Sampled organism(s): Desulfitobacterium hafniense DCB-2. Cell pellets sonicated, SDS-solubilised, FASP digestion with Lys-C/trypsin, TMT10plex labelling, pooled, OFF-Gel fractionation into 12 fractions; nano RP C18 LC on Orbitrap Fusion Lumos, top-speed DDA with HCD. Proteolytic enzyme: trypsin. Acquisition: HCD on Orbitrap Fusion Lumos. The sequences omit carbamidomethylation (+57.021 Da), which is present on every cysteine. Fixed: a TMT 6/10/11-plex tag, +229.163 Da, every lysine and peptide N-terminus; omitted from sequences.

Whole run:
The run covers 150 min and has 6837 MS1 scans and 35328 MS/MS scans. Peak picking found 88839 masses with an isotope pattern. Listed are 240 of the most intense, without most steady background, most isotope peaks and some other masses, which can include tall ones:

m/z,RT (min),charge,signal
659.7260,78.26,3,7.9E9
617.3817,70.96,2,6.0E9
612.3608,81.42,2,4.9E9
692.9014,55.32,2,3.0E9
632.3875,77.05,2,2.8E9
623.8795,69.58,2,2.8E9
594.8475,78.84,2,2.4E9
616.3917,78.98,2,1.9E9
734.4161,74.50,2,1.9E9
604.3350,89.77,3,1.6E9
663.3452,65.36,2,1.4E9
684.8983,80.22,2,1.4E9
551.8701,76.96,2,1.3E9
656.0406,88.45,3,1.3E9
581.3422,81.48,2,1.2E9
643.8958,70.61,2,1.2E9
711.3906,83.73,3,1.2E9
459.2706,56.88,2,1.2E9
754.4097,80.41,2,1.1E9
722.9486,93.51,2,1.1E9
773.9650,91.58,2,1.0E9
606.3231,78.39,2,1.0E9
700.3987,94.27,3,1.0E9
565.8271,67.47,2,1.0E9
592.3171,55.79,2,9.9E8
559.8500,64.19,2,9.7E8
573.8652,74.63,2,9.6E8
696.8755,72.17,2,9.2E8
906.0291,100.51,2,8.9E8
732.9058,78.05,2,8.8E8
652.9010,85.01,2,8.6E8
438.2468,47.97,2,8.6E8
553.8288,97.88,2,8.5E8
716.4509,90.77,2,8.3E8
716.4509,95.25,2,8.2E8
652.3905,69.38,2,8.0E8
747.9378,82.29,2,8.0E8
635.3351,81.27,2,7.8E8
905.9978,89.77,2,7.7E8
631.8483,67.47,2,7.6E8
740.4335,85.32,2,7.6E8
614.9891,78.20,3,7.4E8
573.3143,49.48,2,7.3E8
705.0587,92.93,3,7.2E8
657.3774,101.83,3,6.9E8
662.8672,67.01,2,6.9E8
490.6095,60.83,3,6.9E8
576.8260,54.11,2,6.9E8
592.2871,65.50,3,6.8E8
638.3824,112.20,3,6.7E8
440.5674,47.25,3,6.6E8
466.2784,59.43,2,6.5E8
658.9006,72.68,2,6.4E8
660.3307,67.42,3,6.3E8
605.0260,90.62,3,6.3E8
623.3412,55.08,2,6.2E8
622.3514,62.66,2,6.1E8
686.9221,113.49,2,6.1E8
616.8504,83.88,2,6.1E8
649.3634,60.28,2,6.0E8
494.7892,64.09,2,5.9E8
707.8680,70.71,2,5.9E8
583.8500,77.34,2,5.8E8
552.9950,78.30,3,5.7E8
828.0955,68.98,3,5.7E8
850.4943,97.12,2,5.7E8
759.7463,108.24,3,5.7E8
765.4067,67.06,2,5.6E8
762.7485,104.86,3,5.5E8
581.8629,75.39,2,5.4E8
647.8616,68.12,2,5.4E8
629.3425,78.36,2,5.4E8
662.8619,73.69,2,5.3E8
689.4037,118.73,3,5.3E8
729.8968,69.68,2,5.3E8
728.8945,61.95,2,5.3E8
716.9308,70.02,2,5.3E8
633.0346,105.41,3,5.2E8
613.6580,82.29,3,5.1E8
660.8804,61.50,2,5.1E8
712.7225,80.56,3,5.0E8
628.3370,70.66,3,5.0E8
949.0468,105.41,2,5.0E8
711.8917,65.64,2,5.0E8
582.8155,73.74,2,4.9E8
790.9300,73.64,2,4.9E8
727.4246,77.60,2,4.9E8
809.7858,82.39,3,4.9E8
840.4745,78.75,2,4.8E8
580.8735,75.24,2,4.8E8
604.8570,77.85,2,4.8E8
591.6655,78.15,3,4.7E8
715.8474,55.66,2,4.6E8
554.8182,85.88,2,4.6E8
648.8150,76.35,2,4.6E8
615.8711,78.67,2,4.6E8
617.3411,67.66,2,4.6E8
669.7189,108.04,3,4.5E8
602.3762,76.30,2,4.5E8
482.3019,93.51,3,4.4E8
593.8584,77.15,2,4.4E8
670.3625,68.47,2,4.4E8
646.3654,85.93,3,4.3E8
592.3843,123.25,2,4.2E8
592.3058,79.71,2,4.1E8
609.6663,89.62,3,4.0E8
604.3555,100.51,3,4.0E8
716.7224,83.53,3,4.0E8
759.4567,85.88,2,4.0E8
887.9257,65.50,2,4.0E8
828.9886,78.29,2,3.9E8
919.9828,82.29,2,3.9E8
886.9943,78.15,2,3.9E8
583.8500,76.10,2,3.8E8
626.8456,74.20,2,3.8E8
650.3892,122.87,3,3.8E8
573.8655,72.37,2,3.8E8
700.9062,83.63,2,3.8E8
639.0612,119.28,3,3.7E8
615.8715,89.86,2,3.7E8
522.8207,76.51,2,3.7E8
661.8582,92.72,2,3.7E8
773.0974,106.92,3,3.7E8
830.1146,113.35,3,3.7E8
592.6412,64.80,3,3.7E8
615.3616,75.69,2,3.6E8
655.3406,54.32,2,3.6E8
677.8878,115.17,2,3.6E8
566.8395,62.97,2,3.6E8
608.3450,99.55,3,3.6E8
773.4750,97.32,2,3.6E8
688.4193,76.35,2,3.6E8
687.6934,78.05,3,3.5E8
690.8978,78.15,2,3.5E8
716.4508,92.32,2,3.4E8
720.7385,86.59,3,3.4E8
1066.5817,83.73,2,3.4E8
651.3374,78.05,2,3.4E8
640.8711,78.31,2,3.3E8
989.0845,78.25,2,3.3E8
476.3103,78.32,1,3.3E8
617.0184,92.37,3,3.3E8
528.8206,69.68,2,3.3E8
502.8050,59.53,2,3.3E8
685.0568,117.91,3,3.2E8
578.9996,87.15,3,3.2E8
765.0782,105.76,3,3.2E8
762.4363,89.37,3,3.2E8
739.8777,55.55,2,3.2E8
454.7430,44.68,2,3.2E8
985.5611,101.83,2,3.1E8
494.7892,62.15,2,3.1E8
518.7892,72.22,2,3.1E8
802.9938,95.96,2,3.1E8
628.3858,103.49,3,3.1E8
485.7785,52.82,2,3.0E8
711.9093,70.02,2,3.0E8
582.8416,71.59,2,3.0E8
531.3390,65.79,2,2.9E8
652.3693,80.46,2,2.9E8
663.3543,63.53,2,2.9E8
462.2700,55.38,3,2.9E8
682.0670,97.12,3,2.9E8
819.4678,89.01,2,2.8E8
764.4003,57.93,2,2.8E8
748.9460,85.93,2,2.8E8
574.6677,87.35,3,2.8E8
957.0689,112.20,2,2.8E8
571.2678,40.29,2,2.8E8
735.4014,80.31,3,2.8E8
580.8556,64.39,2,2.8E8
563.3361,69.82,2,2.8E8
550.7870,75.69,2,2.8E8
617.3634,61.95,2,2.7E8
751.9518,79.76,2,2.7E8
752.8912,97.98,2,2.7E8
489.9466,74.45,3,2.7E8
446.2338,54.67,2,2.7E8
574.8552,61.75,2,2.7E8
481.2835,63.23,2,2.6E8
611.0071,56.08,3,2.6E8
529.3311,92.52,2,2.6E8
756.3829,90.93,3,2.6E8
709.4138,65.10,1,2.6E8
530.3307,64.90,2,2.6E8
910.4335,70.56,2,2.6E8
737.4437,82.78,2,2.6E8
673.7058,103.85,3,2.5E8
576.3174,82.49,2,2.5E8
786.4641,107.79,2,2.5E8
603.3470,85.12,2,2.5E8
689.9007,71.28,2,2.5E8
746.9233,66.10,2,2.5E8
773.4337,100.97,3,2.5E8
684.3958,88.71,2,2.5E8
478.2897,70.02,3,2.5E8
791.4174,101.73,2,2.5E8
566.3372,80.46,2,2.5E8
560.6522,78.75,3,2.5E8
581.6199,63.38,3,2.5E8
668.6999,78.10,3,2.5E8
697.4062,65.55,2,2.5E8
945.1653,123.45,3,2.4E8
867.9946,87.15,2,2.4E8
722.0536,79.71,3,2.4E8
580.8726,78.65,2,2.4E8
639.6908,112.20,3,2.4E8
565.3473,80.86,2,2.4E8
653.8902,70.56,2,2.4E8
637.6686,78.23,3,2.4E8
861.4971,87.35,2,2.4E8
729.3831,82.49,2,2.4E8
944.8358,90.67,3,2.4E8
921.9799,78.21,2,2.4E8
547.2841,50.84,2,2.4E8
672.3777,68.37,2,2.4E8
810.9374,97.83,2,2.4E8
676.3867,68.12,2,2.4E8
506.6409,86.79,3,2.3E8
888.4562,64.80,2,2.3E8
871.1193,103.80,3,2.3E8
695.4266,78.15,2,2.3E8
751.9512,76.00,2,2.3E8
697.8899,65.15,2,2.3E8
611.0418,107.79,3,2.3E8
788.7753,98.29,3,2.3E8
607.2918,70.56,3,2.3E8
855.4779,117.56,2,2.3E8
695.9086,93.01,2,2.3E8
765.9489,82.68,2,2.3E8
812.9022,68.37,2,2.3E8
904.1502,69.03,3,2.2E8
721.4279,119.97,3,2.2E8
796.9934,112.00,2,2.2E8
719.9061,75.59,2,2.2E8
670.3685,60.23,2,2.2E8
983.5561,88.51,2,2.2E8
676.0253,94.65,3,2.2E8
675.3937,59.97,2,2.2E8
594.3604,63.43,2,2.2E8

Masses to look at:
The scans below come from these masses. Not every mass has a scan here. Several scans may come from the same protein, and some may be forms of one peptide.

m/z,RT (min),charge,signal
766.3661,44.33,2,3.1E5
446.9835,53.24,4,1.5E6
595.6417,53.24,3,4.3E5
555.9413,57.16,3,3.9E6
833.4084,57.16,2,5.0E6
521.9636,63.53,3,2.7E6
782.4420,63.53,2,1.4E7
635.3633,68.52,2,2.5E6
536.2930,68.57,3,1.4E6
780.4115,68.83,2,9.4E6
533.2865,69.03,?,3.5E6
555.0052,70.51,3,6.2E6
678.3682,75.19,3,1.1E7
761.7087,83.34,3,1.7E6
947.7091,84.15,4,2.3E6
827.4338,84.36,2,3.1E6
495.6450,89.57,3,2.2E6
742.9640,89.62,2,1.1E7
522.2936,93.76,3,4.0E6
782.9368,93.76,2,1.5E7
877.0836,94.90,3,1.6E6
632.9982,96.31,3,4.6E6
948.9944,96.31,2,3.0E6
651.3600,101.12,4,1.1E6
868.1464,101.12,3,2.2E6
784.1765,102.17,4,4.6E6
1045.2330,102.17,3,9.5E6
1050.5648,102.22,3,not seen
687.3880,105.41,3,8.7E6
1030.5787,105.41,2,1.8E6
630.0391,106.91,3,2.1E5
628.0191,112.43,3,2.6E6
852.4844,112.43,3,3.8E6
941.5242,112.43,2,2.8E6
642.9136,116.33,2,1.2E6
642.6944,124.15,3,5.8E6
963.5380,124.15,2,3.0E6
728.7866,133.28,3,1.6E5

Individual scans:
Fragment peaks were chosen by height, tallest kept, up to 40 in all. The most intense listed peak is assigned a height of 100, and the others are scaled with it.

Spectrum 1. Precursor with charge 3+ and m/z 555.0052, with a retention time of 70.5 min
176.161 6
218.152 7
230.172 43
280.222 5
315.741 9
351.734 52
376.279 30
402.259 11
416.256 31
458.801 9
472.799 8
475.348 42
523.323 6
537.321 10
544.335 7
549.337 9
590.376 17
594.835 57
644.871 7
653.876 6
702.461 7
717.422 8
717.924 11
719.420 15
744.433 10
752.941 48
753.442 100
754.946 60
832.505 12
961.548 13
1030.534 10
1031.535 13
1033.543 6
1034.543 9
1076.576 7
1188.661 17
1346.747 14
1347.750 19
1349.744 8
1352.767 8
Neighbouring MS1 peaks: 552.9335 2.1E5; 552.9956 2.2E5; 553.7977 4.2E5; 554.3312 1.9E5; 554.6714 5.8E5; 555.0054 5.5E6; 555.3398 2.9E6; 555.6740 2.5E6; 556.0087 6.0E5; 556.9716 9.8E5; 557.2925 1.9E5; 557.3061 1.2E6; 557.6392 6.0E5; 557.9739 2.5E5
Shortlist:
1. KDELEDVK [confident, 99%]
Source protein: Probable butyrate:acetyl-CoA coenzyme A-transferase (Dhaf_2858, B8FXG2)
Peak identities: cleaved tag = 230.172, b2++ = 351.734, y1 = 376.279, b3++ = 416.256, b4++ = 472.799, y2 = 475.348, b5++ = 537.321, y3 = 590.376, b6++ = 594.835, b2 = 702.461, y4 = 719.420, y5 = 832.505, y6 = 961.548, y7 = 1076.576, b6 = 1188.661

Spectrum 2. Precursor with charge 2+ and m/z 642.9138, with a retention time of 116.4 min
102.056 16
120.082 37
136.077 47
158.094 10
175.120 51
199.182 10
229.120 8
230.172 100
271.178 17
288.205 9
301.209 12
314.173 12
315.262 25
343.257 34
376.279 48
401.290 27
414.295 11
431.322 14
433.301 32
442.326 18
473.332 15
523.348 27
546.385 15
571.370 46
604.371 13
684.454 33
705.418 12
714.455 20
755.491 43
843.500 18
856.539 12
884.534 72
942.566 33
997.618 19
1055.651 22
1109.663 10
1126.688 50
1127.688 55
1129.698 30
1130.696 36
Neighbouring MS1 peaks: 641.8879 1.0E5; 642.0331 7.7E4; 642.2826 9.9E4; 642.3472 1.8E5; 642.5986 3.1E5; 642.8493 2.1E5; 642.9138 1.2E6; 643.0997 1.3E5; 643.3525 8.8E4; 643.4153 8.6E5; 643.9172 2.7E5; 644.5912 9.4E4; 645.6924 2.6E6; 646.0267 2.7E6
Shortlist:
1. LVEIAEILR [confident, 99%]
Source protein: Beta-lactamase domain protein (Dhaf_1013, B8FYI6)
Peak identities: immonium E = 102.056, y1-NH3 = 158.094, y1 = 175.120, int. VE = 229.120, cleaved tag = 230.172, y2-NH3 = 271.178, y2 = 288.205, int. EIA = 314.173, a1 = 315.262, b1 = 343.257, y3 = 401.290, b2 = 442.326, b3 = 571.370, b4 = 684.454, y6 = 714.455, b5 = 755.491, y7 = 843.500, a6 = 856.539, b6 = 884.534, y8 = 942.566, b7 = 997.618

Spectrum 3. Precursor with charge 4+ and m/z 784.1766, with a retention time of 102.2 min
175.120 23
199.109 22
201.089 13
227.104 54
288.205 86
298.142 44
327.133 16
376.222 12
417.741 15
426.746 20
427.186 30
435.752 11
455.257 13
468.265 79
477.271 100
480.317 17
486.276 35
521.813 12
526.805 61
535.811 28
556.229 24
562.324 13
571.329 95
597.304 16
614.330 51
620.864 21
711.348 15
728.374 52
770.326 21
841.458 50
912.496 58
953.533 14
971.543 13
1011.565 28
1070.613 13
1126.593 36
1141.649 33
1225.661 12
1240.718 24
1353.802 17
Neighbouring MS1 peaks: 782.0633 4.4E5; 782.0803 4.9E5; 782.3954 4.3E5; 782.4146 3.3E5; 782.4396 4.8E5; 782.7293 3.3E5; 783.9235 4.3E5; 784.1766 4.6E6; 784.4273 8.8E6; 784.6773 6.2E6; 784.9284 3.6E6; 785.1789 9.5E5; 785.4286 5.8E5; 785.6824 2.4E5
Shortlist:
1. IHTSTTTVAVLPEAEEVDVAINPNDLR [confident, 99%]
Source protein: Peptide chain release factor 1 (prfA, B8FZ76)
Peak identities: y1 = 175.120, int. PE-CO = 199.109, int. EA = 201.089, int. PE = 227.104, y2 = 288.205, int. PEA = 298.142, int. PND = 327.133, b5-H2O++ = 376.222, b6-H2O++ = 426.746, int. PEAE = 427.186, b6++ = 435.752, b7-H2O++ = 477.271, b2 = 480.317, b7++ = 486.276, b8-H2O++ = 526.805, b8++ = 535.811, int. PEAEE = 556.229, b9-H2O++ = 562.324, b9++ = 571.329, y5-NH3 = 597.304, y5 = 614.330, b10++ = 620.864, y6-NH3 = 711.348, y6 = 728.374, y7 = 841.458, y8 = 912.496, b7-H2O = 953.533, b7 = 971.543, y9 = 1011.565, b8 = 1070.613, y10 = 1126.593, b9 = 1141.649, y11 = 1225.661, b10 = 1240.718, b11 = 1353.802

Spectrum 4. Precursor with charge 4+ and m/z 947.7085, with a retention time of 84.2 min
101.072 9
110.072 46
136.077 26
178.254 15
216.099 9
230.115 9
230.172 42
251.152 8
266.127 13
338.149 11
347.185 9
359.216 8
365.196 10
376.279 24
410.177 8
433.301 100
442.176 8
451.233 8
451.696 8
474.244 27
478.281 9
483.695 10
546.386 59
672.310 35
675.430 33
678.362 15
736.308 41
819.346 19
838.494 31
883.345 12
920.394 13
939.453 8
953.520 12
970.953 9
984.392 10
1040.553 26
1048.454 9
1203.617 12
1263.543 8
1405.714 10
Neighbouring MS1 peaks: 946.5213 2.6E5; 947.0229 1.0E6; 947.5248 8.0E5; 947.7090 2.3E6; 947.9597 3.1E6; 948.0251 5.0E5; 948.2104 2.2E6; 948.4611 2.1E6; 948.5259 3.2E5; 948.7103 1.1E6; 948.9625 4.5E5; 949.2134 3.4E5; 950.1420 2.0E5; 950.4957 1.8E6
Shortlist:
1. EDM[Oxidation]DM[Oxidation]TQSQIAEHLNIHQTTYSDYEIGK [confident, 99%]
Source protein: Transcriptional regulator, XRE family (Dhaf_0599, B8FV19)
Peak identities: immonium Q = 101.072, immonium H = 110.072, immonium Y = 136.077, int. QS = 216.099, int. TQ = 230.115, cleaved tag = 230.172, int. HL = 251.152, int. HQ = 266.127, int. AEH = 338.149, b1 = 359.216, int. HLN = 365.196, y1 = 376.279, y2 = 433.301, int. IAEH = 451.233, b2 = 474.244, int. HLNI = 478.281, y3 = 546.386, b4-CH4SO = 672.310, y4 = 675.430, b4 = 736.308, b5-CH4SO = 819.346, y5 = 838.494, b5 = 883.345, b6-CH4SO = 920.394, y6 = 953.520, b6 = 984.392, y7 = 1040.553, b7-CH4SO = 1048.454, y8 = 1203.617, b9-CH4SO = 1263.543, y10 = 1405.714

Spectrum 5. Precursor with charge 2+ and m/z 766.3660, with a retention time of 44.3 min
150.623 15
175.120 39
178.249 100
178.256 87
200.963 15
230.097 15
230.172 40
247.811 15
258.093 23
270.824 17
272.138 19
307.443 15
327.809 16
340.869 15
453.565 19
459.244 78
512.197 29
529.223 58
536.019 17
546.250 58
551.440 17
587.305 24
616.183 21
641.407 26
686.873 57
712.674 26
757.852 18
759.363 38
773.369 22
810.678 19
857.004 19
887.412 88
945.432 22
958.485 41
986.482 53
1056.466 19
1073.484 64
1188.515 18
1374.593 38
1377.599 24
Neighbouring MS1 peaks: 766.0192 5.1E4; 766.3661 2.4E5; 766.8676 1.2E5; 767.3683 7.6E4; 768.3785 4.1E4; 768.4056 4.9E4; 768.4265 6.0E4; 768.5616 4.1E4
Shortlist:
1. NDQGENVPCNR [confident, 99%]
Source protein: Type I phosphodiesterase/nucleotide pyrophosphatase (Dhaf_0617, B8FV37)
Peak identities: y1 = 175.120, int. PC-CO = 230.097, cleaved tag = 230.172, int. PC = 258.093, y2-NH3 = 272.138, b2 = 459.244, y4-NH3 = 529.223, y4 = 546.250, b3 = 587.305, prec-NH3++ = 757.852, y6 = 759.363, b5 = 773.369, b6 = 887.412, y8 = 945.432, a7 = 958.485, b7 = 986.482, y9-NH3 = 1056.466, y9 = 1073.484, y10 = 1188.515

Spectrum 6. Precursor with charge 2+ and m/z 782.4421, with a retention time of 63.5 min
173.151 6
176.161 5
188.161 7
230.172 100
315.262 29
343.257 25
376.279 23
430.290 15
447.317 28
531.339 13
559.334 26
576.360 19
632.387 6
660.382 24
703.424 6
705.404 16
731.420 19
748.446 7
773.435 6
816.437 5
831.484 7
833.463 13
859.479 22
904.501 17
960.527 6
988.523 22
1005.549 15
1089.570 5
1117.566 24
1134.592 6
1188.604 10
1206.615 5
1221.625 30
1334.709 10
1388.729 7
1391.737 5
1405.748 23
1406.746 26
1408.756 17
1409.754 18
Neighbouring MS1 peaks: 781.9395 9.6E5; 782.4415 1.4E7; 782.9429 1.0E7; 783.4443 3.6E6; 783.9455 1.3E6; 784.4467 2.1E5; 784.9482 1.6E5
Shortlist:
1. ISETAQEEAK [confident, 99%]
Source protein: DNA topoisomerase 1 (topA, B8FRH3)
Peak identities: cleaved tag = 230.172, a1 = 315.262, b1 = 343.257, y1 = 376.279, b2 = 430.290, y2 = 447.317, a3 = 531.339, b3 = 559.334, y3 = 576.360, a4 = 632.387, b4 = 660.382, a5 = 703.424, y4 = 705.404, b5 = 731.420, prec-H2O++ = 773.435, y5-NH3 = 816.437, a6 = 831.484, y5 = 833.463, b6 = 859.479, y6 = 904.501, a7 = 960.527, b7 = 988.523, y7 = 1005.549, a8 = 1089.570, b8 = 1117.566, y8 = 1134.592, b9 = 1188.604, y9 = 1221.625

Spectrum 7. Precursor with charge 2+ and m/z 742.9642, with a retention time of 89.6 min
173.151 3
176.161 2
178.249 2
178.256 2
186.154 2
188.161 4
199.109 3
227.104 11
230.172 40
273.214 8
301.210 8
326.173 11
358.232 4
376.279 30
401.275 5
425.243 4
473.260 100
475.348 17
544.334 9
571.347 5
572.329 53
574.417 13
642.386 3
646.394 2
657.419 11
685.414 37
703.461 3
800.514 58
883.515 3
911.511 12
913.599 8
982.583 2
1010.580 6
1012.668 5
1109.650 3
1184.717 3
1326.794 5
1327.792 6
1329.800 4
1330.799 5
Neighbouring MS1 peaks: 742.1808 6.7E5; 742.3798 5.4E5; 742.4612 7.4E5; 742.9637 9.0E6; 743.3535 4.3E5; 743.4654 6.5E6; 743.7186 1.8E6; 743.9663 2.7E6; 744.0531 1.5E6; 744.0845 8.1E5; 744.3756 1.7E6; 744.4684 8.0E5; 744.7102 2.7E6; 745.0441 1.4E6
Shortlist:
1. AGDVIPEVVK [confident, 99%]
Source protein: DNA ligase (ligA, B8FP44)
Peak identities: int. PE-CO = 199.109, int. PE = 227.104, cleaved tag = 230.172, a1 = 273.214, b1 = 301.210, int. PEV = 326.173, b2 = 358.232, y1 = 376.279, int. DVIP = 425.243, b3 = 473.260, y2 = 475.348, a4 = 544.334, b4 = 572.329, y3 = 574.417, a5 = 657.419, b5 = 685.414, y4 = 703.461, y5 = 800.514, a7 = 883.515, b7 = 911.511, y6 = 913.599, a8 = 982.583, b8 = 1010.580, y7 = 1012.668, b9 = 1109.650, y9 = 1184.717

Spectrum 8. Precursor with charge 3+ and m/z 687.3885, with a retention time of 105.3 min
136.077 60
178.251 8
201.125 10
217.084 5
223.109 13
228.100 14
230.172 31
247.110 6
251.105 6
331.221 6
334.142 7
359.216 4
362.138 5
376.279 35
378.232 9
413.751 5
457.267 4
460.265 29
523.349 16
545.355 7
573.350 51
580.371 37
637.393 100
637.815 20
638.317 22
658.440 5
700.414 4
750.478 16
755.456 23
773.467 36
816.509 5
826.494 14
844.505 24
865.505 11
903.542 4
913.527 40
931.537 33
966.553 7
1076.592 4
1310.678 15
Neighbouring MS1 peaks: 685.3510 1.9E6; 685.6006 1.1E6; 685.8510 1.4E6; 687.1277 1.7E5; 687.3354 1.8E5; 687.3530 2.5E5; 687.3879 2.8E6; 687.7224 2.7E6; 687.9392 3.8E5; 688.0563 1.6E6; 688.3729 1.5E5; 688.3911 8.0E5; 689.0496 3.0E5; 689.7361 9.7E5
Shortlist:
1. TELLSASYTDIGGFK [confident, 99%]
Source protein: Peptide chain release factor 1 (prfA, B8FZ76)
Peak identities: immonium Y = 136.077, int. LS = 201.125, int. TD = 217.084, int. SY-CO = 223.109, cleaved tag = 230.172, int. SY = 251.105, b1 = 331.221, y1 = 376.279, b2 = 460.265, y2 = 523.349, a3 = 545.355, b3 = 573.350, y3 = 580.371, y4 = 637.393, y5 = 750.478, b5-H2O = 755.456, b5 = 773.467, a6 = 816.509, b6-H2O = 826.494, b6 = 844.505, y6 = 865.505, a7 = 903.542, b7-H2O = 913.527, b7 = 931.537, y7 = 966.553, b8-H2O = 1076.592, b10 = 1310.678

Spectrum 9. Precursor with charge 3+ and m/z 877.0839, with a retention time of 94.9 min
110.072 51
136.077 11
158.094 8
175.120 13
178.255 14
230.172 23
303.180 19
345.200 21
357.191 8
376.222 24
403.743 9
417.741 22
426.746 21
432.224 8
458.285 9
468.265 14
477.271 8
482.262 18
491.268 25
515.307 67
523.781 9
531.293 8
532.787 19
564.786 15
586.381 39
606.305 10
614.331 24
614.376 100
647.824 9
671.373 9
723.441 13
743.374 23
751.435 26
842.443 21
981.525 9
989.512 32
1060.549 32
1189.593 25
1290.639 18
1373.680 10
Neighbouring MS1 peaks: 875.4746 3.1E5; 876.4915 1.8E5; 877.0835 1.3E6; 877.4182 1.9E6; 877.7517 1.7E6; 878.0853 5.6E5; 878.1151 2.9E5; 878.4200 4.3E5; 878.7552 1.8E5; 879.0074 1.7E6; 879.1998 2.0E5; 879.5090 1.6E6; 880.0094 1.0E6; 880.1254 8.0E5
Shortlist:
1. DLGVHTEMM[Dioxidation]TEAFVEM[Oxidation]VEAGR [possible, 40%]
2. DLGVHTEM[Dioxidation]M[Oxidation]TEAFVEMVEAGR [unlikely, 25%]
3. DLGVHTEM[Dioxidation]MTEAFVEM[Oxidation]VEAGR [unlikely, 25%]
These differ only in where the modification sits.
Source protein: Probable butyrate:acetyl-CoA coenzyme A-transferase (Dhaf_2858, B8FXG2)
Peak identities, assuming the first: immonium H = 110.072, y1-NH3 = 158.094, y1 = 175.120, cleaved tag = 230.172, y3 = 303.180, b1 = 345.200, b5++ = 376.222, b6-H2O++ = 417.741, b6++ = 426.746, y4 = 432.224, b2 = 458.285, b7-H2O++ = 482.262, b7++ = 491.268, b3 = 515.307, y5 = 531.293, a4 = 586.381, y6-CH4SO = 614.331, b4 = 614.376, a5 = 723.441, y7-CH4SO = 743.374, b5 = 751.435, y8-CH4SO = 842.443, b7 = 981.525, y9-CH4SO = 989.512, y10-CH4SO = 1060.549, y11-CH4SO = 1189.593, y12-CH4SO = 1290.639

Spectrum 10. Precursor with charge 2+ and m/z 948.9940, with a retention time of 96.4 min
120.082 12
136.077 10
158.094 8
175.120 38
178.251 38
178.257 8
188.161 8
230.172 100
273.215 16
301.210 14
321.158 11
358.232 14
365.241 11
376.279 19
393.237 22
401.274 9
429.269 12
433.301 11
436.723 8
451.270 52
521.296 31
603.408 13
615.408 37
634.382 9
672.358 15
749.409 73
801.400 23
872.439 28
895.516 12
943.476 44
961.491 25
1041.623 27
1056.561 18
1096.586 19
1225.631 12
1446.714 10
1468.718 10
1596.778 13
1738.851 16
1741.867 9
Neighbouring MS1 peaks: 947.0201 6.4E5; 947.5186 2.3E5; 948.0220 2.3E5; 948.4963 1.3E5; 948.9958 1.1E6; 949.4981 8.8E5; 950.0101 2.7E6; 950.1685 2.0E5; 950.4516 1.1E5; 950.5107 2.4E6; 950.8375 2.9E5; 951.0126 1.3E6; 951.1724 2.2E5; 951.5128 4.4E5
Shortlist:
1. AGAGGEEAALFAGDLYR [confident, 99%]
Source protein: Peptide chain release factor 1 (prfA, B8FZ76)
Peak identities: immonium F = 120.082, immonium Y = 136.077, y1-NH3 = 158.094, y1 = 175.120, cleaved tag = 230.172, a1 = 273.215, b1 = 301.210, y2-NH3 = 321.158, b2 = 358.232, a3 = 401.274, b3 = 429.269, y3 = 451.270, b6 = 672.358, b7 = 801.400, b8 = 872.439, b9 = 943.476, b10 = 1056.561, y10 = 1096.586, y11 = 1225.631, b14 = 1446.714, y14 = 1468.718, y16 = 1596.778

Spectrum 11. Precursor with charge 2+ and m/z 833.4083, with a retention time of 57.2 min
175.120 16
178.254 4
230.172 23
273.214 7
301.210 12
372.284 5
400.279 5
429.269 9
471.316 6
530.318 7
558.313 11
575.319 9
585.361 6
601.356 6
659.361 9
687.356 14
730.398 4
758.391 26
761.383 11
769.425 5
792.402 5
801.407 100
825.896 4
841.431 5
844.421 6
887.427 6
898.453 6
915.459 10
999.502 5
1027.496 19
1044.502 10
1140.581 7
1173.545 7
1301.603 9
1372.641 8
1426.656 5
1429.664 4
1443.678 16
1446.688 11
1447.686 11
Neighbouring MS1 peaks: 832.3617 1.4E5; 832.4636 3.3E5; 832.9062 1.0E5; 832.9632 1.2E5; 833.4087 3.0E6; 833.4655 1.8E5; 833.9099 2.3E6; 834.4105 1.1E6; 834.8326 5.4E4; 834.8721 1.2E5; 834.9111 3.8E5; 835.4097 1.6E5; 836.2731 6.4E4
Shortlist:
1. AQEEAM[Oxidation]GELASER [confident, 99%]
Source protein: Peptide chain release factor 1 (prfA, B8FZ76)
Peak identities: y1 = 175.120, cleaved tag = 230.172, a1 = 273.214, b1 = 301.210, b2 = 429.269, a3 = 530.318, b3 = 558.313, y5 = 575.319, a4 = 659.361, b4 = 687.356, a5 = 730.398, b5 = 758.391, y7 = 761.383, prec-CH4SO++ = 801.407, b6-CH4SO = 841.431, y8-CH4SO = 844.421, b6-H2O = 887.427, b7-CH4SO = 898.453, y9-CH4SO = 915.459, b8-CH4SO = 1027.496, y10-CH4SO = 1044.502, b9-CH4SO = 1140.581, y11-CH4SO = 1173.545, y12-CH4SO = 1301.603

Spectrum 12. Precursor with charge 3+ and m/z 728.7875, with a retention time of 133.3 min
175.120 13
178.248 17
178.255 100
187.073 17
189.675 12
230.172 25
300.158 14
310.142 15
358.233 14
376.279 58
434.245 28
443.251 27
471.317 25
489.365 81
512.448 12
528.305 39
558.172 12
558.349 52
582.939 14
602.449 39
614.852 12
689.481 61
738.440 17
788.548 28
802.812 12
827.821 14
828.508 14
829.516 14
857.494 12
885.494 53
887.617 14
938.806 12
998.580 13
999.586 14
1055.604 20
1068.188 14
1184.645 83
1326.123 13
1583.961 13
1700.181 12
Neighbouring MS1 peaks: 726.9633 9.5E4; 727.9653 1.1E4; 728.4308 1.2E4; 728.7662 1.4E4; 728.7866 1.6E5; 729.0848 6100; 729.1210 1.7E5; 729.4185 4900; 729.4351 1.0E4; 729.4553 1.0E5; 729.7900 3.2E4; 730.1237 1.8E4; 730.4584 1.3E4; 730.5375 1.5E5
Shortlist:
1. QLSPTELGEIVVSILK [confident, 99%]
Source protein: DNA topoisomerase 1 (topA, B8FRH3)
Peak identities: int. GE = 187.073, cleaved tag = 230.172, int. ELG = 300.158, b1 = 358.233, y1 = 376.279, b2 = 471.317, y2 = 489.365, b3 = 558.349, y3 = 602.449, y4 = 689.481, b5-H2O = 738.440, y5 = 788.548, a6 = 857.494, b6 = 885.494, y6 = 887.617, b7 = 998.580, b7 M+1 = 999.586, b8 = 1055.604, b9 = 1184.645

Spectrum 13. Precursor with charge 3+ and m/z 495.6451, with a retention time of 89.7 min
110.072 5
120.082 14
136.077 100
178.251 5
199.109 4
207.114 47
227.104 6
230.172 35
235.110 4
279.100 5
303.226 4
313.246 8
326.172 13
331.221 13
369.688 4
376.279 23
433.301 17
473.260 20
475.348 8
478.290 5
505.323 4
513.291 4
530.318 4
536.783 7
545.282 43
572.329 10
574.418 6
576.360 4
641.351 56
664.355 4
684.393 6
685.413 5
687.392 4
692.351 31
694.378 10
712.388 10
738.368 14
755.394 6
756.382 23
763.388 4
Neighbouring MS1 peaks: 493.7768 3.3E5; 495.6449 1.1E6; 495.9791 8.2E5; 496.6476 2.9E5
The same neutral mass as scan 7, in a different charge state and at about the same time. Recurring here: scan 7's b3, b4, b5, y1, y2 and y3.
Shortlist:
1. AGDVIPEVVK [probable, 90%]
Source protein: DNA ligase (ligA, B8FP44)
Peak identities: cleaved tag = 230.172, y1 = 376.279, b3 = 473.260, y2 = 475.348, b4 = 572.329, y3 = 574.418, b5 = 685.413

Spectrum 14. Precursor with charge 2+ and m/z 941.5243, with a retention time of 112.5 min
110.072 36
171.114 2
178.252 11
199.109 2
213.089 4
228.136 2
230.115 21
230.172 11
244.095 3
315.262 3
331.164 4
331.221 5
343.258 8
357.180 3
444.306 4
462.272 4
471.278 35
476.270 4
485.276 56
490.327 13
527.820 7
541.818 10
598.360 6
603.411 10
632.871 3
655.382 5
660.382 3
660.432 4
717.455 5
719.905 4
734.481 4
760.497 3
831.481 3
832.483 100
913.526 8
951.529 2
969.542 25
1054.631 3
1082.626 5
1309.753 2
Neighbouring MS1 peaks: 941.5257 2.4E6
Shortlist:
1. LFLGGDHILNEITPN [confident, 99%]
Source protein: Beta-lactamase domain protein (Dhaf_1013, B8FYI6)
Peak identities: immonium H = 110.072, int. LG = 171.114, int. TP = 199.109, y2-NH3 = 213.089, int. LN = 228.136, y2 = 230.115, cleaved tag = 230.172, int. NE = 244.095, a1 = 315.262, y3 = 331.164, b1 = 343.258, int. LNE = 357.180, b7-H2O++ = 476.270, b7++ = 485.276, b2 = 490.327, b8++ = 541.818, b9++ = 598.360, b3 = 603.411, b10++ = 655.382, b4 = 660.432, b5 = 717.455, b11++ = 719.905, b6 = 832.483, b7-H2O = 951.529, b7 = 969.542, a8 = 1054.631, b8 = 1082.626, b10 = 1309.753

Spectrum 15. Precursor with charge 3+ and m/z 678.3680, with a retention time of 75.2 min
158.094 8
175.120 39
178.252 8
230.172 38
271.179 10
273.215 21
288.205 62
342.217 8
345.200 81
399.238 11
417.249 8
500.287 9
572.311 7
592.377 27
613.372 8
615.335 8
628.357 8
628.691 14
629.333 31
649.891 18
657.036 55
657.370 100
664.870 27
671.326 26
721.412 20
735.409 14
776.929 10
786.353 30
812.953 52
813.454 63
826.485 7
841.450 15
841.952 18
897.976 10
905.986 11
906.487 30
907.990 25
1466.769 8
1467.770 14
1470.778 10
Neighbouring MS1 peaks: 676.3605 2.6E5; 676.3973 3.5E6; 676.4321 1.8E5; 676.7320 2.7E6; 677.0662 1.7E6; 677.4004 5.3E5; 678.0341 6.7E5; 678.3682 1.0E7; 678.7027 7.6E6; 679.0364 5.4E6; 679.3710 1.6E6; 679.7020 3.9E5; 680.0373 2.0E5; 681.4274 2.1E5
Shortlist:
1. DPNDDKNVIM[Oxidation]EIR [confident, 99%]
Source protein: Peptide chain release factor 1 (prfA, B8FZ76)
Peak identities: y1-NH3 = 158.094, y1 = 175.120, cleaved tag = 230.172, y2-NH3 = 271.179, y2 = 288.205, b1 = 345.200, y3-H2O = 399.238, y3 = 417.249, y4-CH4SO = 500.287, b6++ = 572.311, y5-CH4SO = 613.372, b7++ = 629.333, prec-CH4SO+++ = 657.036, prec-CH4SO+++ M+1 = 657.370, b4 = 671.326, b9++ = 735.409, b5 = 786.353, y7-CH4SO = 826.485

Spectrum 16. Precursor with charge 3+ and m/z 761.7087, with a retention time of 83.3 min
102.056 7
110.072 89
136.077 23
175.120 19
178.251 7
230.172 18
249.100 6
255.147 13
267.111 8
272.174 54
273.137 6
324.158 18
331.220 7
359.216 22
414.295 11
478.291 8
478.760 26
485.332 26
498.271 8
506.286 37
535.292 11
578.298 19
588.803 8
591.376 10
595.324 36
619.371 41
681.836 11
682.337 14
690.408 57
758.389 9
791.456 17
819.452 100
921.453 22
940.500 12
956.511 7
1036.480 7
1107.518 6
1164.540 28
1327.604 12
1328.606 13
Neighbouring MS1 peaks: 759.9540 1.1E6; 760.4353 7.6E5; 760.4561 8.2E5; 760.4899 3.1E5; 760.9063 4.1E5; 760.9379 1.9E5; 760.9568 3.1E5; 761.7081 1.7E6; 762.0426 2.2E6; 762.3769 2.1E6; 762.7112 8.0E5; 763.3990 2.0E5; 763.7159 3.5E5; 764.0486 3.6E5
Shortlist:
1. EFIAEHYGADYYPPEPR [confident, 99%]
Source protein: DNA topoisomerase 1 (topA, B8FRH3)
Peak identities: immonium E = 102.056, immonium H = 110.072, immonium Y = 136.077, y1 = 175.120, cleaved tag = 230.172, int. EH-H2O = 249.100, y2-NH3 = 255.147, int. EH = 267.111, y2 = 272.174, int. PPE = 324.158, a1 = 331.220, b1 = 359.216, a2 = 478.291, b6++ = 478.760, y4 = 498.271, b2 = 506.286, y5-NH3 = 578.298, b8++ = 588.803, a3 = 591.376, y5 = 595.324, b3 = 619.371, b10++ = 681.836, b10++ M+1 = 682.337, b4 = 690.408, y6 = 758.389, a5 = 791.456, b5 = 819.452, y7 = 921.453, b6 = 956.511, y8 = 1036.480, y9 = 1107.518, y10 = 1164.540, y11 = 1327.604, y11 M+1 = 1328.606

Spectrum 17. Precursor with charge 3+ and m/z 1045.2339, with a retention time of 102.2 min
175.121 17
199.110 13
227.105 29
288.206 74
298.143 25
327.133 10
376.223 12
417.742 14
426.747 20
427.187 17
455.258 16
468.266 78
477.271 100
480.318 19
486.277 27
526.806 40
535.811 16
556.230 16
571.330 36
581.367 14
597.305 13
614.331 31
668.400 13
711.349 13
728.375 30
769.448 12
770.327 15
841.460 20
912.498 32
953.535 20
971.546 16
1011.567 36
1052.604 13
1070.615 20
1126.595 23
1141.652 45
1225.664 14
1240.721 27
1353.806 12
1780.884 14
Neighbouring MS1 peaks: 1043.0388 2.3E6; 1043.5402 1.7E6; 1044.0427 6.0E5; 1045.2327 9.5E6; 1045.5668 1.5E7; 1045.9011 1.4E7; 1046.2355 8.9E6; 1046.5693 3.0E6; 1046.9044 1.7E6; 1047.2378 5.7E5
Same neutral mass as scan 3, at another charge and at about the same time. Shared peaks include that scan's y2, y5, y6, y7, y8, y9, y10 and y11.
Shortlist:
1. IHTSTTTVAVLPEAEEVDVAINPNDLR [confident, 99%]
Source protein: Peptide chain release factor 1 (prfA, B8FZ76)
Peak identities: y1 = 175.121, int. PE-CO = 199.110, int. PE = 227.105, y2 = 288.206, int. PEA = 298.143, int. PND = 327.133, b5-H2O++ = 376.223, b6-H2O++ = 426.747, int. PEAE = 427.187, b7-H2O++ = 477.271, b2 = 480.318, b7++ = 486.277, b8-H2O++ = 526.806, b8++ = 535.811, int. PEAEE = 556.230, b9++ = 571.330, b3 = 581.367, y5-NH3 = 597.305, y5 = 614.331, b4 = 668.400, y6-NH3 = 711.349, y6 = 728.375, b5 = 769.448, y7 = 841.460, y8 = 912.498, b7-H2O = 953.535, b7 = 971.546, y9 = 1011.567, b8-H2O = 1052.604, b8 = 1070.615, y10 = 1126.595, b9 = 1141.652, y11 = 1225.664, b10 = 1240.721, b11 = 1353.806, y16 = 1780.884

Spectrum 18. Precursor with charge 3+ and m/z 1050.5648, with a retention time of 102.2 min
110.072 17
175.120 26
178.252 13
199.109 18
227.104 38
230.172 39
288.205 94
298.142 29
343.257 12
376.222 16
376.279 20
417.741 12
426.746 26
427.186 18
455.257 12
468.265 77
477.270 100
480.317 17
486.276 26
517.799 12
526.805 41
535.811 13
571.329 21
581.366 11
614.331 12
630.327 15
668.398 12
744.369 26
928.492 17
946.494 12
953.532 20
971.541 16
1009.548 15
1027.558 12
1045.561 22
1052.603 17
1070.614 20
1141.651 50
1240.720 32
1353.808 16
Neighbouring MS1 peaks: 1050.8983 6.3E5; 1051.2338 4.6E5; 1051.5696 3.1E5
Relative to scan 17, this peptide measures about 15.99 Da heavier. Shared peaks include scan 17's b8, b8++, b9, b9++, b10, b11, y1 and y2. Moved by the same mass: that scan's y5 to 630.327, y6 to 744.369, y8 to 928.492, y9 to 1027.558.
Shortlist:
1. IHTSTTTVAVLPEAEEVDVAINP[Oxidation]NDLR [likely, 70%]
Source protein: Peptide chain release factor 1 (prfA, B8FZ76), if the peptide is right
Peak identities: immonium H = 110.072, y1 = 175.120, int. PE-CO = 199.109, int. PE = 227.104, cleaved tag = 230.172, y2 = 288.205, int. PEA = 298.142, b1 = 343.257, b5-H2O++ = 376.222, b6-H2O++ = 426.746, int. PEAE = 427.186, b7-H2O++ = 477.270, b2 = 480.317, b7++ = 486.276, b8-H2O++ = 526.805, b8++ = 535.811, b9++ = 571.329, b3 = 581.366, y5 = 630.327, b4 = 668.398, y6 = 744.369, y8 = 928.492, b7-H2O = 953.532, b7 = 971.541, y9-H2O = 1009.548, y9 = 1027.558, b8-H2O = 1052.603, b8 = 1070.614, b9 = 1141.651, b10 = 1240.720, b11 = 1353.808

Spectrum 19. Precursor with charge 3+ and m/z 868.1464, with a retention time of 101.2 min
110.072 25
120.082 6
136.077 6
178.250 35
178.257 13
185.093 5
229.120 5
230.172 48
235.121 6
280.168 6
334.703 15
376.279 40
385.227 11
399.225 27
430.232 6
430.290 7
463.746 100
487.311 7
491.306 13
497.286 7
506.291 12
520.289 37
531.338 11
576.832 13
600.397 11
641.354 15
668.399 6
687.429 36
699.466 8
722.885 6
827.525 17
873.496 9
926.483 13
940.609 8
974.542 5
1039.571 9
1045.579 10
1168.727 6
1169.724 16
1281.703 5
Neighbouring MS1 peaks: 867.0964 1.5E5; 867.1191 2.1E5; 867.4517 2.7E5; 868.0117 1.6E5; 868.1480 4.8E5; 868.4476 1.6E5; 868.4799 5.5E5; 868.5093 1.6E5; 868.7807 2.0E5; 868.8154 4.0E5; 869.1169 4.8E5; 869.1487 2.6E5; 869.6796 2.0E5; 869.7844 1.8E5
Shortlist:
1. SLTHEEILEYIATGEPVDK [confident, 99%]
Source protein: dTTP/UTP pyrophosphatase (DSY3181, Q24SM2)
Peak identities: immonium H = 110.072, immonium Y = 136.077, cleaved tag = 230.172, b4++ = 334.703, y1 = 376.279, b5++ = 399.225, b2 = 430.290, b6++ = 463.746, y2 = 491.306, b7++ = 520.289, b3 = 531.338, b8++ = 576.832, b9++ = 641.354, b4 = 668.399, y4 = 687.429, b10++ = 722.885, y6 = 873.496, b6 = 926.483, y7 = 974.542, b7 = 1039.571, y8 = 1045.579, b9 = 1281.703

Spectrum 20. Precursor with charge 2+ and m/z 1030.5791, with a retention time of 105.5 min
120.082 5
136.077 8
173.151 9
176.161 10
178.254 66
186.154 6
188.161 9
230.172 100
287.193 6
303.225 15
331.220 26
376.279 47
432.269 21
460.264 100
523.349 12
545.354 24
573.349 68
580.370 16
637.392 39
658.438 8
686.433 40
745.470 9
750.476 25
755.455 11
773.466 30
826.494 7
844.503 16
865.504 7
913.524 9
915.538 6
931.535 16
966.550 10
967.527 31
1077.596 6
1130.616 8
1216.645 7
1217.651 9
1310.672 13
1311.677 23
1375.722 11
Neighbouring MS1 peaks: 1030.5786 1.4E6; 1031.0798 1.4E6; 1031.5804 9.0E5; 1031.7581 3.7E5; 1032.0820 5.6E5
The same neutral mass as scan 8, in a different charge state and at about the same time. The peaks in common include that scan's b10, y1, y2, y3, y4, y5, y6 and y7.
Shortlist:
1. TELLSASYTDIGGFK [confident, 99%]
Source protein: Peptide chain release factor 1 (prfA, B8FZ76)
Peak identities: immonium F = 120.082, immonium Y = 136.077, cleaved tag = 230.172, a1 = 303.225, b1 = 331.220, y1 = 376.279, a2 = 432.269, b2 = 460.264, y2 = 523.349, a3 = 545.354, b3 = 573.349, y3 = 580.370, y4 = 637.392, a4 = 658.438, b4 = 686.433, a5 = 745.470, y5 = 750.476, b5-H2O = 755.455, b5 = 773.466, b6-H2O = 826.494, b6 = 844.503, y6 = 865.504, b7-H2O = 913.524, b7 = 931.535, y7 = 966.550, y9 = 1216.645, y9 M+1 = 1217.651, b10 = 1310.672

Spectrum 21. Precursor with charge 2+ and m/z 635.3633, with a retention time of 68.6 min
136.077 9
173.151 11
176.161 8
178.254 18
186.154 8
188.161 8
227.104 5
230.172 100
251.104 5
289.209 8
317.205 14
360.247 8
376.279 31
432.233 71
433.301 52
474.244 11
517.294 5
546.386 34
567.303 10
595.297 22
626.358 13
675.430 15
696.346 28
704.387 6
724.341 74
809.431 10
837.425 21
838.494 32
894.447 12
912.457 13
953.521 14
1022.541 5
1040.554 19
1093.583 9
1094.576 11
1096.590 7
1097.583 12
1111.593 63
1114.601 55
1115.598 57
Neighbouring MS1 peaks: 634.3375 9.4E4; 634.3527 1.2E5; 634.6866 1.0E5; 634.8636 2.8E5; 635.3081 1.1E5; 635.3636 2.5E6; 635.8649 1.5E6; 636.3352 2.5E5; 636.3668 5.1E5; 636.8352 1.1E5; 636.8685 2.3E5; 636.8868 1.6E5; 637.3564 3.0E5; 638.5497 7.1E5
Compared with scan 4, this peptide measures about 2518.09 Da lighter. Recurring here: that scan's y1, y2, y3, y4, y5 and y6.
Shortlist:
1. SDYEIGK [confident, 99%]
Source protein: Transcriptional regulator, XRE family (Dhaf_0599, B8FV19)
Peak identities: immonium Y = 136.077, cleaved tag = 230.172, a1 = 289.209, b1 = 317.205, y1 = 376.279, b2 = 432.233, y2 = 433.301, y3 = 546.386, a3 = 567.303, b3 = 595.297, prec-H2O++ = 626.358, y4 = 675.430, a4 = 696.346, b4 = 724.341, a5 = 809.431, b5 = 837.425, y5 = 838.494, b6 = 894.447, y6 = 953.521

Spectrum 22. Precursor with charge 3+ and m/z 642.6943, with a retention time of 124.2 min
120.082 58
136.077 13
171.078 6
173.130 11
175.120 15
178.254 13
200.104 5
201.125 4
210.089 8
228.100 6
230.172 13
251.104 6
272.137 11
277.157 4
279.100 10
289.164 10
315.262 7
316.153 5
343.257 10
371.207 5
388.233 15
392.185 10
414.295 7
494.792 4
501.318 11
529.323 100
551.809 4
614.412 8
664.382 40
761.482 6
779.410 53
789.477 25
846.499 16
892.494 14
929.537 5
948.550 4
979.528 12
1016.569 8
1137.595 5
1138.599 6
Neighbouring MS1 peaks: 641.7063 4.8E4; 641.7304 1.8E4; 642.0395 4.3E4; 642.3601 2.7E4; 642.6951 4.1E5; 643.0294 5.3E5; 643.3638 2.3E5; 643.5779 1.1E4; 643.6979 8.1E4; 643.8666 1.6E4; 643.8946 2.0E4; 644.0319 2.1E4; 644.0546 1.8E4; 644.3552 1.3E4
Shortlist:
1. IADLFGTSIDYLVNR [confident, 99%]
Source protein: Transcriptional regulator, XRE family (Dhaf_0599, B8FV19)
Peak identities: immonium F = 120.082, immonium Y = 136.077, int. SI-CO = 173.130, y1 = 175.120, int. SI = 201.125, cleaved tag = 230.172, int. DY-CO = 251.104, y2-NH3 = 272.137, int. YL = 277.157, int. DY = 279.100, y2 = 289.164, a1 = 315.262, int. SID = 316.153, b1 = 343.257, y3-NH3 = 371.207, y3 = 388.233, int. IDY = 392.185, b2 = 414.295, y4 = 501.318, b3 = 529.323, y5 = 664.382, a5 = 761.482, y6 = 779.410, b5 = 789.477, b6 = 846.499, y7 = 892.494, b7-H2O = 929.537, y8 = 979.528, b8-H2O = 1016.569, y10 = 1137.595, y10 M+1 = 1138.599

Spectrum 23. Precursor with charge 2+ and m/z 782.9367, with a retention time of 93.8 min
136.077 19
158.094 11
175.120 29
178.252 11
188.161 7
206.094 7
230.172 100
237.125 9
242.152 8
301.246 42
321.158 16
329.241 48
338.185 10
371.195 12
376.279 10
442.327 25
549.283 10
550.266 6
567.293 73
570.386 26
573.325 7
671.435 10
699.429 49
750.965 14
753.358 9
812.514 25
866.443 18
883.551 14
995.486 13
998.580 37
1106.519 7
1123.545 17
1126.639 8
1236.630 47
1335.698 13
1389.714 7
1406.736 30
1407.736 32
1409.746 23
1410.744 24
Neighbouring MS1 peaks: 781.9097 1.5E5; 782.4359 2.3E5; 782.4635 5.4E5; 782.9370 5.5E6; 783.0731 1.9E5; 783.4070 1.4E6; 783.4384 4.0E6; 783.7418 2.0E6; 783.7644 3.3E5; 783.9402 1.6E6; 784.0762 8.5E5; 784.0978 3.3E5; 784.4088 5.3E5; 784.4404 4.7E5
Shortlist:
1. VLQELADQTYR [confident, 99%]
Source protein: DNA topoisomerase 1 (topA, B8FRH3)
Peak identities: immonium Y = 136.077, y1-NH3 = 158.094, y1 = 175.120, cleaved tag = 230.172, int. LQ = 242.152, a1 = 301.246, y2-NH3 = 321.158, b1 = 329.241, y2 = 338.185, int. LQE = 371.195, b2 = 442.327, y4-H2O = 549.283, y4-NH3 = 550.266, y4 = 567.293, b3 = 570.386, a4 = 671.435, b4 = 699.429, y6 = 753.358, b5 = 812.514, y7 = 866.443, b6 = 883.551, y8 = 995.486, b7 = 998.580, y9-NH3 = 1106.519, y9 = 1123.545, b8 = 1126.639, y10 = 1236.630

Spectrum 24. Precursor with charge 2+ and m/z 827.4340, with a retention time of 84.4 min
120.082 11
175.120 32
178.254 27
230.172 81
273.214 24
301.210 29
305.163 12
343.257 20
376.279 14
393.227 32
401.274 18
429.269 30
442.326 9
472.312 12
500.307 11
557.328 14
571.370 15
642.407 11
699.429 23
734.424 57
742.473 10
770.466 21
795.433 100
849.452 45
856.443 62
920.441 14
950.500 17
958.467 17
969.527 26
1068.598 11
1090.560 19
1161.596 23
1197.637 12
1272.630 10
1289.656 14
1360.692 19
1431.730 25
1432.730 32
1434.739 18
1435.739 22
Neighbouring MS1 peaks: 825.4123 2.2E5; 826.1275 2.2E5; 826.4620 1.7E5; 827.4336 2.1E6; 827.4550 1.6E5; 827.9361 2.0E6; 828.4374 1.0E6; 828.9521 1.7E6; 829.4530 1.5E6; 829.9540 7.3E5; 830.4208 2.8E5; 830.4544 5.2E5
Shortlist:
1. AQAGM[Oxidation]TDIVEAFR [confident, 99%]
Source protein: Peptide chain release factor 1 (prfA, B8FZ76)
Peak identities: immonium F = 120.082, y1 = 175.120, cleaved tag = 230.172, a1 = 273.214, b1 = 301.210, y2-NH3 = 305.163, y3 = 393.227, a2 = 401.274, b2 = 429.269, a3 = 472.312, b3 = 500.307, b4 = 557.328, y6 = 734.424, prec-CH4SO++ = 795.433, y7 = 849.452, b7-CH4SO = 856.443, b7 = 920.441, y8 = 950.500, b8-CH4SO = 969.527, b9-CH4SO = 1068.598, y10-CH4SO = 1090.560, y11-CH4SO = 1161.596, b10-CH4SO = 1197.637, y12-CH4SO = 1289.656

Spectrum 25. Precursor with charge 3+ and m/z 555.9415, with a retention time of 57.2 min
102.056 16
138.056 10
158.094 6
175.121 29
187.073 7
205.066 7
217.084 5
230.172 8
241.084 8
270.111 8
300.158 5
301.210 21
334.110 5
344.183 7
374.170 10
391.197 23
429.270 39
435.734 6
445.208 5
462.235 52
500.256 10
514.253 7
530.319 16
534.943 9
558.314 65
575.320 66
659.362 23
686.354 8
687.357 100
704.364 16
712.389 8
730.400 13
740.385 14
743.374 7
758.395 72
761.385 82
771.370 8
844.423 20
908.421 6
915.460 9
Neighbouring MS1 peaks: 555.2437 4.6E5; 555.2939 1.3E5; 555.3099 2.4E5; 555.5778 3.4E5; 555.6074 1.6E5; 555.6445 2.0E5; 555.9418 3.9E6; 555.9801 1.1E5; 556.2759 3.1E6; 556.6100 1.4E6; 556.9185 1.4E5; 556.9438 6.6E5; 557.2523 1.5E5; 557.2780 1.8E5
The same neutral mass as scan 11, at another charge and at about the same time. The peaks in common include that scan's b1, b2, b3, b4, b5, y1, y5 and y7.
Shortlist:
1. AQEEAM[Oxidation]GELASER [confident, 99%]
Source protein: Peptide chain release factor 1 (prfA, B8FZ76)
Peak identities: immonium E = 102.056, y1-NH3 = 158.094, y1 = 175.121, int. GE = 187.073, int. M[Oxidation]G = 205.066, int. SE = 217.084, cleaved tag = 230.172, int. GEL = 300.158, b1 = 301.210, int. M[Oxidation]GE = 334.110, y3-NH3 = 374.170, y3 = 391.197, b2 = 429.270, y4-NH3 = 445.208, y4 = 462.235, a3 = 530.319, b3 = 558.314, y5 = 575.320, a4 = 659.362, y6-H2O = 686.354, b4 = 687.357, y6 = 704.364, a5 = 730.400, b5-H2O = 740.385, y7-H2O = 743.374, b5 = 758.395, y7 = 761.385, y8-CH4SO = 844.423, y8 = 908.421, y9-CH4SO = 915.460

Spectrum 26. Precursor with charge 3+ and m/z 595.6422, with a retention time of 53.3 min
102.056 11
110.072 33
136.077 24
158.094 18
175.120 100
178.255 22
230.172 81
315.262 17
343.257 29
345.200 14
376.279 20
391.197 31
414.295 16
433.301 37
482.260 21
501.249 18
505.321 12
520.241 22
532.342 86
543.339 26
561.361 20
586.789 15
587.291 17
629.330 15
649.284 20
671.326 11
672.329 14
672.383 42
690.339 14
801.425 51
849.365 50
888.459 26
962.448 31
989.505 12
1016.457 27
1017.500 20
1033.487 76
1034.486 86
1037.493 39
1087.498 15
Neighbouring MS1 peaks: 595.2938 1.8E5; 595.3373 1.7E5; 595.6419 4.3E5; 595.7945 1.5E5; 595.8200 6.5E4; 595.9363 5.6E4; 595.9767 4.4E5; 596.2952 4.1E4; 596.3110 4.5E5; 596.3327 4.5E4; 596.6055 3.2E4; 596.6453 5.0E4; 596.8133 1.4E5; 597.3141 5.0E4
Shortlist:
1. DHFVEDDHQGK [probable, 90%]
Source protein: 4Fe-4S ferredoxin iron-sulfur binding domain protein (Dhaf_4270, B8FUK5)
Peak identities: immonium E = 102.056, immonium H = 110.072, cleaved tag = 230.172, b1 = 345.200, y1 = 376.279, y2 = 433.301, b2 = 482.260, y3 = 561.361, b3 = 629.330, b7 = 1087.498

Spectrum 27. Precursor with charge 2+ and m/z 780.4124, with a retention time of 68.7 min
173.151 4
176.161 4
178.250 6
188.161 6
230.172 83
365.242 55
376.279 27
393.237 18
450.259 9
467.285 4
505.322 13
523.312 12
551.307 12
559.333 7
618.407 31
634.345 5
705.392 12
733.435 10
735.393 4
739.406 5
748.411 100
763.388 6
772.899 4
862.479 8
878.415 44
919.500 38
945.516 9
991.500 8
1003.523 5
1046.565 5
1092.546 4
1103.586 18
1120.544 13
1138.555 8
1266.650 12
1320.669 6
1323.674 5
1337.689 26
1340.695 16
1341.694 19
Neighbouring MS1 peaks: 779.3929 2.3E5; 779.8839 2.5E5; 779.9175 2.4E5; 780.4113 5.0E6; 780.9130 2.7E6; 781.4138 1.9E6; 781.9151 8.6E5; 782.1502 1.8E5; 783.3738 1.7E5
Shortlist:
1. YGTM[Oxidation]EDLEK [confident, 99%]
Source protein: DNA ligase (ligA, B8FP44)
Peak identities: cleaved tag = 230.172, a1 = 365.242, y1 = 376.279, b1 = 393.237, b2 = 450.259, y2 = 505.322, a3 = 523.312, b3 = 551.307, y3 = 618.407, b4-CH4SO = 634.345, y4 = 733.435, prec-CH4SO++ = 748.411, b5-CH4SO = 763.388, y5 = 862.479, b6-CH4SO = 878.415, y6-CH4SO = 945.516, y6-H2O = 991.500, y7-CH4SO = 1046.565, y7-H2O = 1092.546, y8-CH4SO = 1103.586, b8-CH4SO = 1120.544

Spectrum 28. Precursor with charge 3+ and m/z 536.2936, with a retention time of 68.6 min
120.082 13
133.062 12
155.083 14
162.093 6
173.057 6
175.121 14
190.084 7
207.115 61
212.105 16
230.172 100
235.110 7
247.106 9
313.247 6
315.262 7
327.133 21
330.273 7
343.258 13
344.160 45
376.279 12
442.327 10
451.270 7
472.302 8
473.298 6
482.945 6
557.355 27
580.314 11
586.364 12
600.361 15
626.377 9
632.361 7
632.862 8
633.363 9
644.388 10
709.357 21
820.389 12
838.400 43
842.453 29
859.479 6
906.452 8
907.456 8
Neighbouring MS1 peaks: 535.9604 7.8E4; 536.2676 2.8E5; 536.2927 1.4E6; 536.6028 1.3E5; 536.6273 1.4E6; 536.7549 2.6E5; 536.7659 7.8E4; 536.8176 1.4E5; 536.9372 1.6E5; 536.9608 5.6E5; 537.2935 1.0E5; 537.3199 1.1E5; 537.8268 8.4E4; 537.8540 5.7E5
Shortlist: none found

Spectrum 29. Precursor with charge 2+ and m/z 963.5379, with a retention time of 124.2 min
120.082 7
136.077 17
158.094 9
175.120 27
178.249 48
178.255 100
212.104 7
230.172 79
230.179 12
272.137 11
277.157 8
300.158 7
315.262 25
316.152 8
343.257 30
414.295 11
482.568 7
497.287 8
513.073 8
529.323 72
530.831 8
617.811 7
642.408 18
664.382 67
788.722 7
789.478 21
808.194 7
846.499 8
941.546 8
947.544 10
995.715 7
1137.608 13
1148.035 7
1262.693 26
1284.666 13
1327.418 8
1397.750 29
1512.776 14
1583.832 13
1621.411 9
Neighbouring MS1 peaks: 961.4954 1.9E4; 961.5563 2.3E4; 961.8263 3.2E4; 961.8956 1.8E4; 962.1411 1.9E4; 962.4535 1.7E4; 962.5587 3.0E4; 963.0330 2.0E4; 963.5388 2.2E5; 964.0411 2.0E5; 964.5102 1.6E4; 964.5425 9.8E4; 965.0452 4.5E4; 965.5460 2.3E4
Same neutral mass as scan 22, in a different charge state and at about the same time. Shared peaks include scan 22's b1, b2, b3, b5, b6, y1, y5 and y10.
Shortlist:
1. IADLFGTSIDYLVNR [confident, 99%]
Source protein: Transcriptional regulator, XRE family (Dhaf_0599, B8FV19)
Peak identities: immonium F = 120.082, immonium Y = 136.077, y1-NH3 = 158.094, y1 = 175.120, cleaved tag = 230.172, y2-NH3 = 272.137, int. YL = 277.157, int. ADL = 300.158, a1 = 315.262, int. SID = 316.152, b1 = 343.257, b2 = 414.295, b3 = 529.323, b4 = 642.408, y5 = 664.382, b5 = 789.478, b6 = 846.499, b7 = 947.544, y10 = 1137.608, b10 = 1262.693, y11 = 1284.666, y12 = 1397.750, y13 = 1512.776, y14 = 1583.832

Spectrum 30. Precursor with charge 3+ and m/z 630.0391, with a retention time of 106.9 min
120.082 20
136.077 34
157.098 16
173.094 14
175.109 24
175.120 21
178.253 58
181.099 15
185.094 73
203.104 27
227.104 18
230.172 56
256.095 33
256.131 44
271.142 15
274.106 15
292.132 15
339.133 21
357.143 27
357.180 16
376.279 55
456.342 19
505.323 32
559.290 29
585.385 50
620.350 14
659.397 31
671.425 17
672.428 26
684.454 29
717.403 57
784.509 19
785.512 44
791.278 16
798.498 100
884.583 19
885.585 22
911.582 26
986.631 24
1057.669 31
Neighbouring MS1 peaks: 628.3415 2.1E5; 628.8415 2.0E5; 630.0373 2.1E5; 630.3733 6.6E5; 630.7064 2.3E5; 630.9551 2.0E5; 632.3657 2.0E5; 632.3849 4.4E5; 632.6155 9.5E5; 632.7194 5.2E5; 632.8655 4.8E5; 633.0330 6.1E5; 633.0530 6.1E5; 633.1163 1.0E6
Shortlist:
1. LLEVNIIM[Oxidation]PDEK [confident, 99%]
Source protein: Transcriptional regulator, GntR family (Dhaf_3880, B8FSA8)
Peak identities: cleaved tag = 230.172, y1 = 376.279, b2 = 456.342, y2 = 505.323, b3 = 585.385, y3 = 620.350, b4 = 684.454, y4 = 717.403, b5 = 798.498, b6 = 911.582

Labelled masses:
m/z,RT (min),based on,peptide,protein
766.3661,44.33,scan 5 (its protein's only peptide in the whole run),NDQGENVPCNR,Type I phosphodiesterase/nucleotide pyrophosphatase (B8FV37) (rests on one peptide)
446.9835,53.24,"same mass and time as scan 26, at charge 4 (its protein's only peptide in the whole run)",DHFVEDDHQGK,4Fe-4S ferredoxin iron-sulfur binding domain protein (B8FUK5) (rests on one peptide)
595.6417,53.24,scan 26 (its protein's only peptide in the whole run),DHFVEDDHQGK,4Fe-4S ferredoxin iron-sulfur binding domain protein (B8FUK5) (rests on one peptide)
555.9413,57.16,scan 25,AQEEAM[Oxidation]GELASER,prfA
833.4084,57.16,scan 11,AQEEAM[Oxidation]GELASER,prfA
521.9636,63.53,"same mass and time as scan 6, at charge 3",ISETAQEEAK,topA
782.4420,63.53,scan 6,ISETAQEEAK,topA
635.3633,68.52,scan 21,SDYEIGK,"Transcriptional regulator, XRE family (B8FV19)"
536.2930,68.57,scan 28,no label,-
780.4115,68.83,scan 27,YGTM[Oxidation]EDLEK,ligA
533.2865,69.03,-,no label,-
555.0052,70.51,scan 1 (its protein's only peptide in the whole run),KDELEDVK,Probable butyrate:acetyl-CoA coenzyme A-transferase (B8FXG2) (rests on one peptide)
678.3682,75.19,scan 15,DPNDDKNVIM[Oxidation]EIR,prfA
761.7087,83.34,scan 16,EFIAEHYGADYYPPEPR,topA
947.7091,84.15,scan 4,EDM[Oxidation]DM[Oxidation]TQSQIAEHLNIHQTTYSDYEIGK,"Transcriptional regulator, XRE family (B8FV19)"
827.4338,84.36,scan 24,AQAGM[Oxidation]TDIVEAFR,prfA
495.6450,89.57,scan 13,AGDVIPEVVK,ligA
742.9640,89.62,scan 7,AGDVIPEVVK,ligA
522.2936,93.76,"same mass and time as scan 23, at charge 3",VLQELADQTYR,topA
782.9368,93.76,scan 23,VLQELADQTYR,topA
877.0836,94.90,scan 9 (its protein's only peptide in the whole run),DLGVHTEMM[Dioxidation]TEAFVEM[Oxidation]VEAGR (site uncertain),Probable butyrate:acetyl-CoA coenzyme A-transferase (B8FXG2) (rests on one peptide)
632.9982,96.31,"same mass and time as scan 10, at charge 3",AGAGGEEAALFAGDLYR,prfA
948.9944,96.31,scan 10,AGAGGEEAALFAGDLYR,prfA
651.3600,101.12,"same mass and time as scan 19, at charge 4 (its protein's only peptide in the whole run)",SLTHEEILEYIATGEPVDK,DSY3181 (rests on one peptide)
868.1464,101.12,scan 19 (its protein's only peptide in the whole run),SLTHEEILEYIATGEPVDK,DSY3181 (rests on one peptide)
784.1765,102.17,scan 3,IHTSTTTVAVLPEAEEVDVAINPNDLR,prfA
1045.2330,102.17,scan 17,IHTSTTTVAVLPEAEEVDVAINPNDLR,prfA
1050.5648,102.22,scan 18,IHTSTTTVAVLPEAEEVDVAINP[Oxidation]NDLR (uncertain),"prfA, if the peptide is right"
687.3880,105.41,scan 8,TELLSASYTDIGGFK,prfA
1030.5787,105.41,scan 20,TELLSASYTDIGGFK,prfA
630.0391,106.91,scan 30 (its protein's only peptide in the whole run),LLEVNIIM[Oxidation]PDEK,"Transcriptional regulator, GntR family (B8FSA8) (rests on one peptide)"
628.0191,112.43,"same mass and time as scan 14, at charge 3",LFLGGDHILNEITPN,Beta-lactamase domain protein (B8FYI6)
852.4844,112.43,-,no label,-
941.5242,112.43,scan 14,LFLGGDHILNEITPN,Beta-lactamase domain protein (B8FYI6)
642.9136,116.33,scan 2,LVEIAEILR,Beta-lactamase domain protein (B8FYI6)
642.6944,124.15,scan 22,IADLFGTSIDYLVNR,"Transcriptional regulator, XRE family (B8FV19)"
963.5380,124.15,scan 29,IADLFGTSIDYLVNR,"Transcriptional regulator, XRE family (B8FV19)"
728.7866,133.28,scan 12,QLSPTELGEIVVSILK,topA

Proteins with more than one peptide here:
- Scans 1 and 9: 2 peptides of Probable butyrate:acetyl-CoA coenzyme A-transferase (Dhaf_2858, B8FXG2). These scans cover residues 48-55 and 237-257 of its 446 residues.
- Scans 2 and 14: 2 peptides of Beta-lactamase domain protein (Dhaf_1013, B8FYI6). These scans cover residues 180-194 and 249-257 of its 322 residues.
- Scans 3, 8, 10, 11, 15, 17, 20, 24 and 25: 6 peptides of Peptide chain release factor 1 (prfA, B8FZ76). These scans cover residues 37-49, 103-132, 145-159, 195-221 and 280-292 of its 355 residues. Scan 18 may belong here too.
- Scans 4, 21, 22 and 29: 3 peptides of Transcriptional regulator, XRE family (Dhaf_0599, B8FV19). These scans cover residues 10-37 and 48-62 of its 73 residues.
- Scans 6, 12, 16 and 23: 4 peptides of DNA topoisomerase 1 (topA, B8FRH3). These scans cover residues 227-237, 306-332 and 500-515 of its 696 residues.
- Scans 7, 13 and 27: 2 peptides of DNA ligase (ligA, B8FP44). These scans cover residues 374-383 and 525-533 of its 659 residues.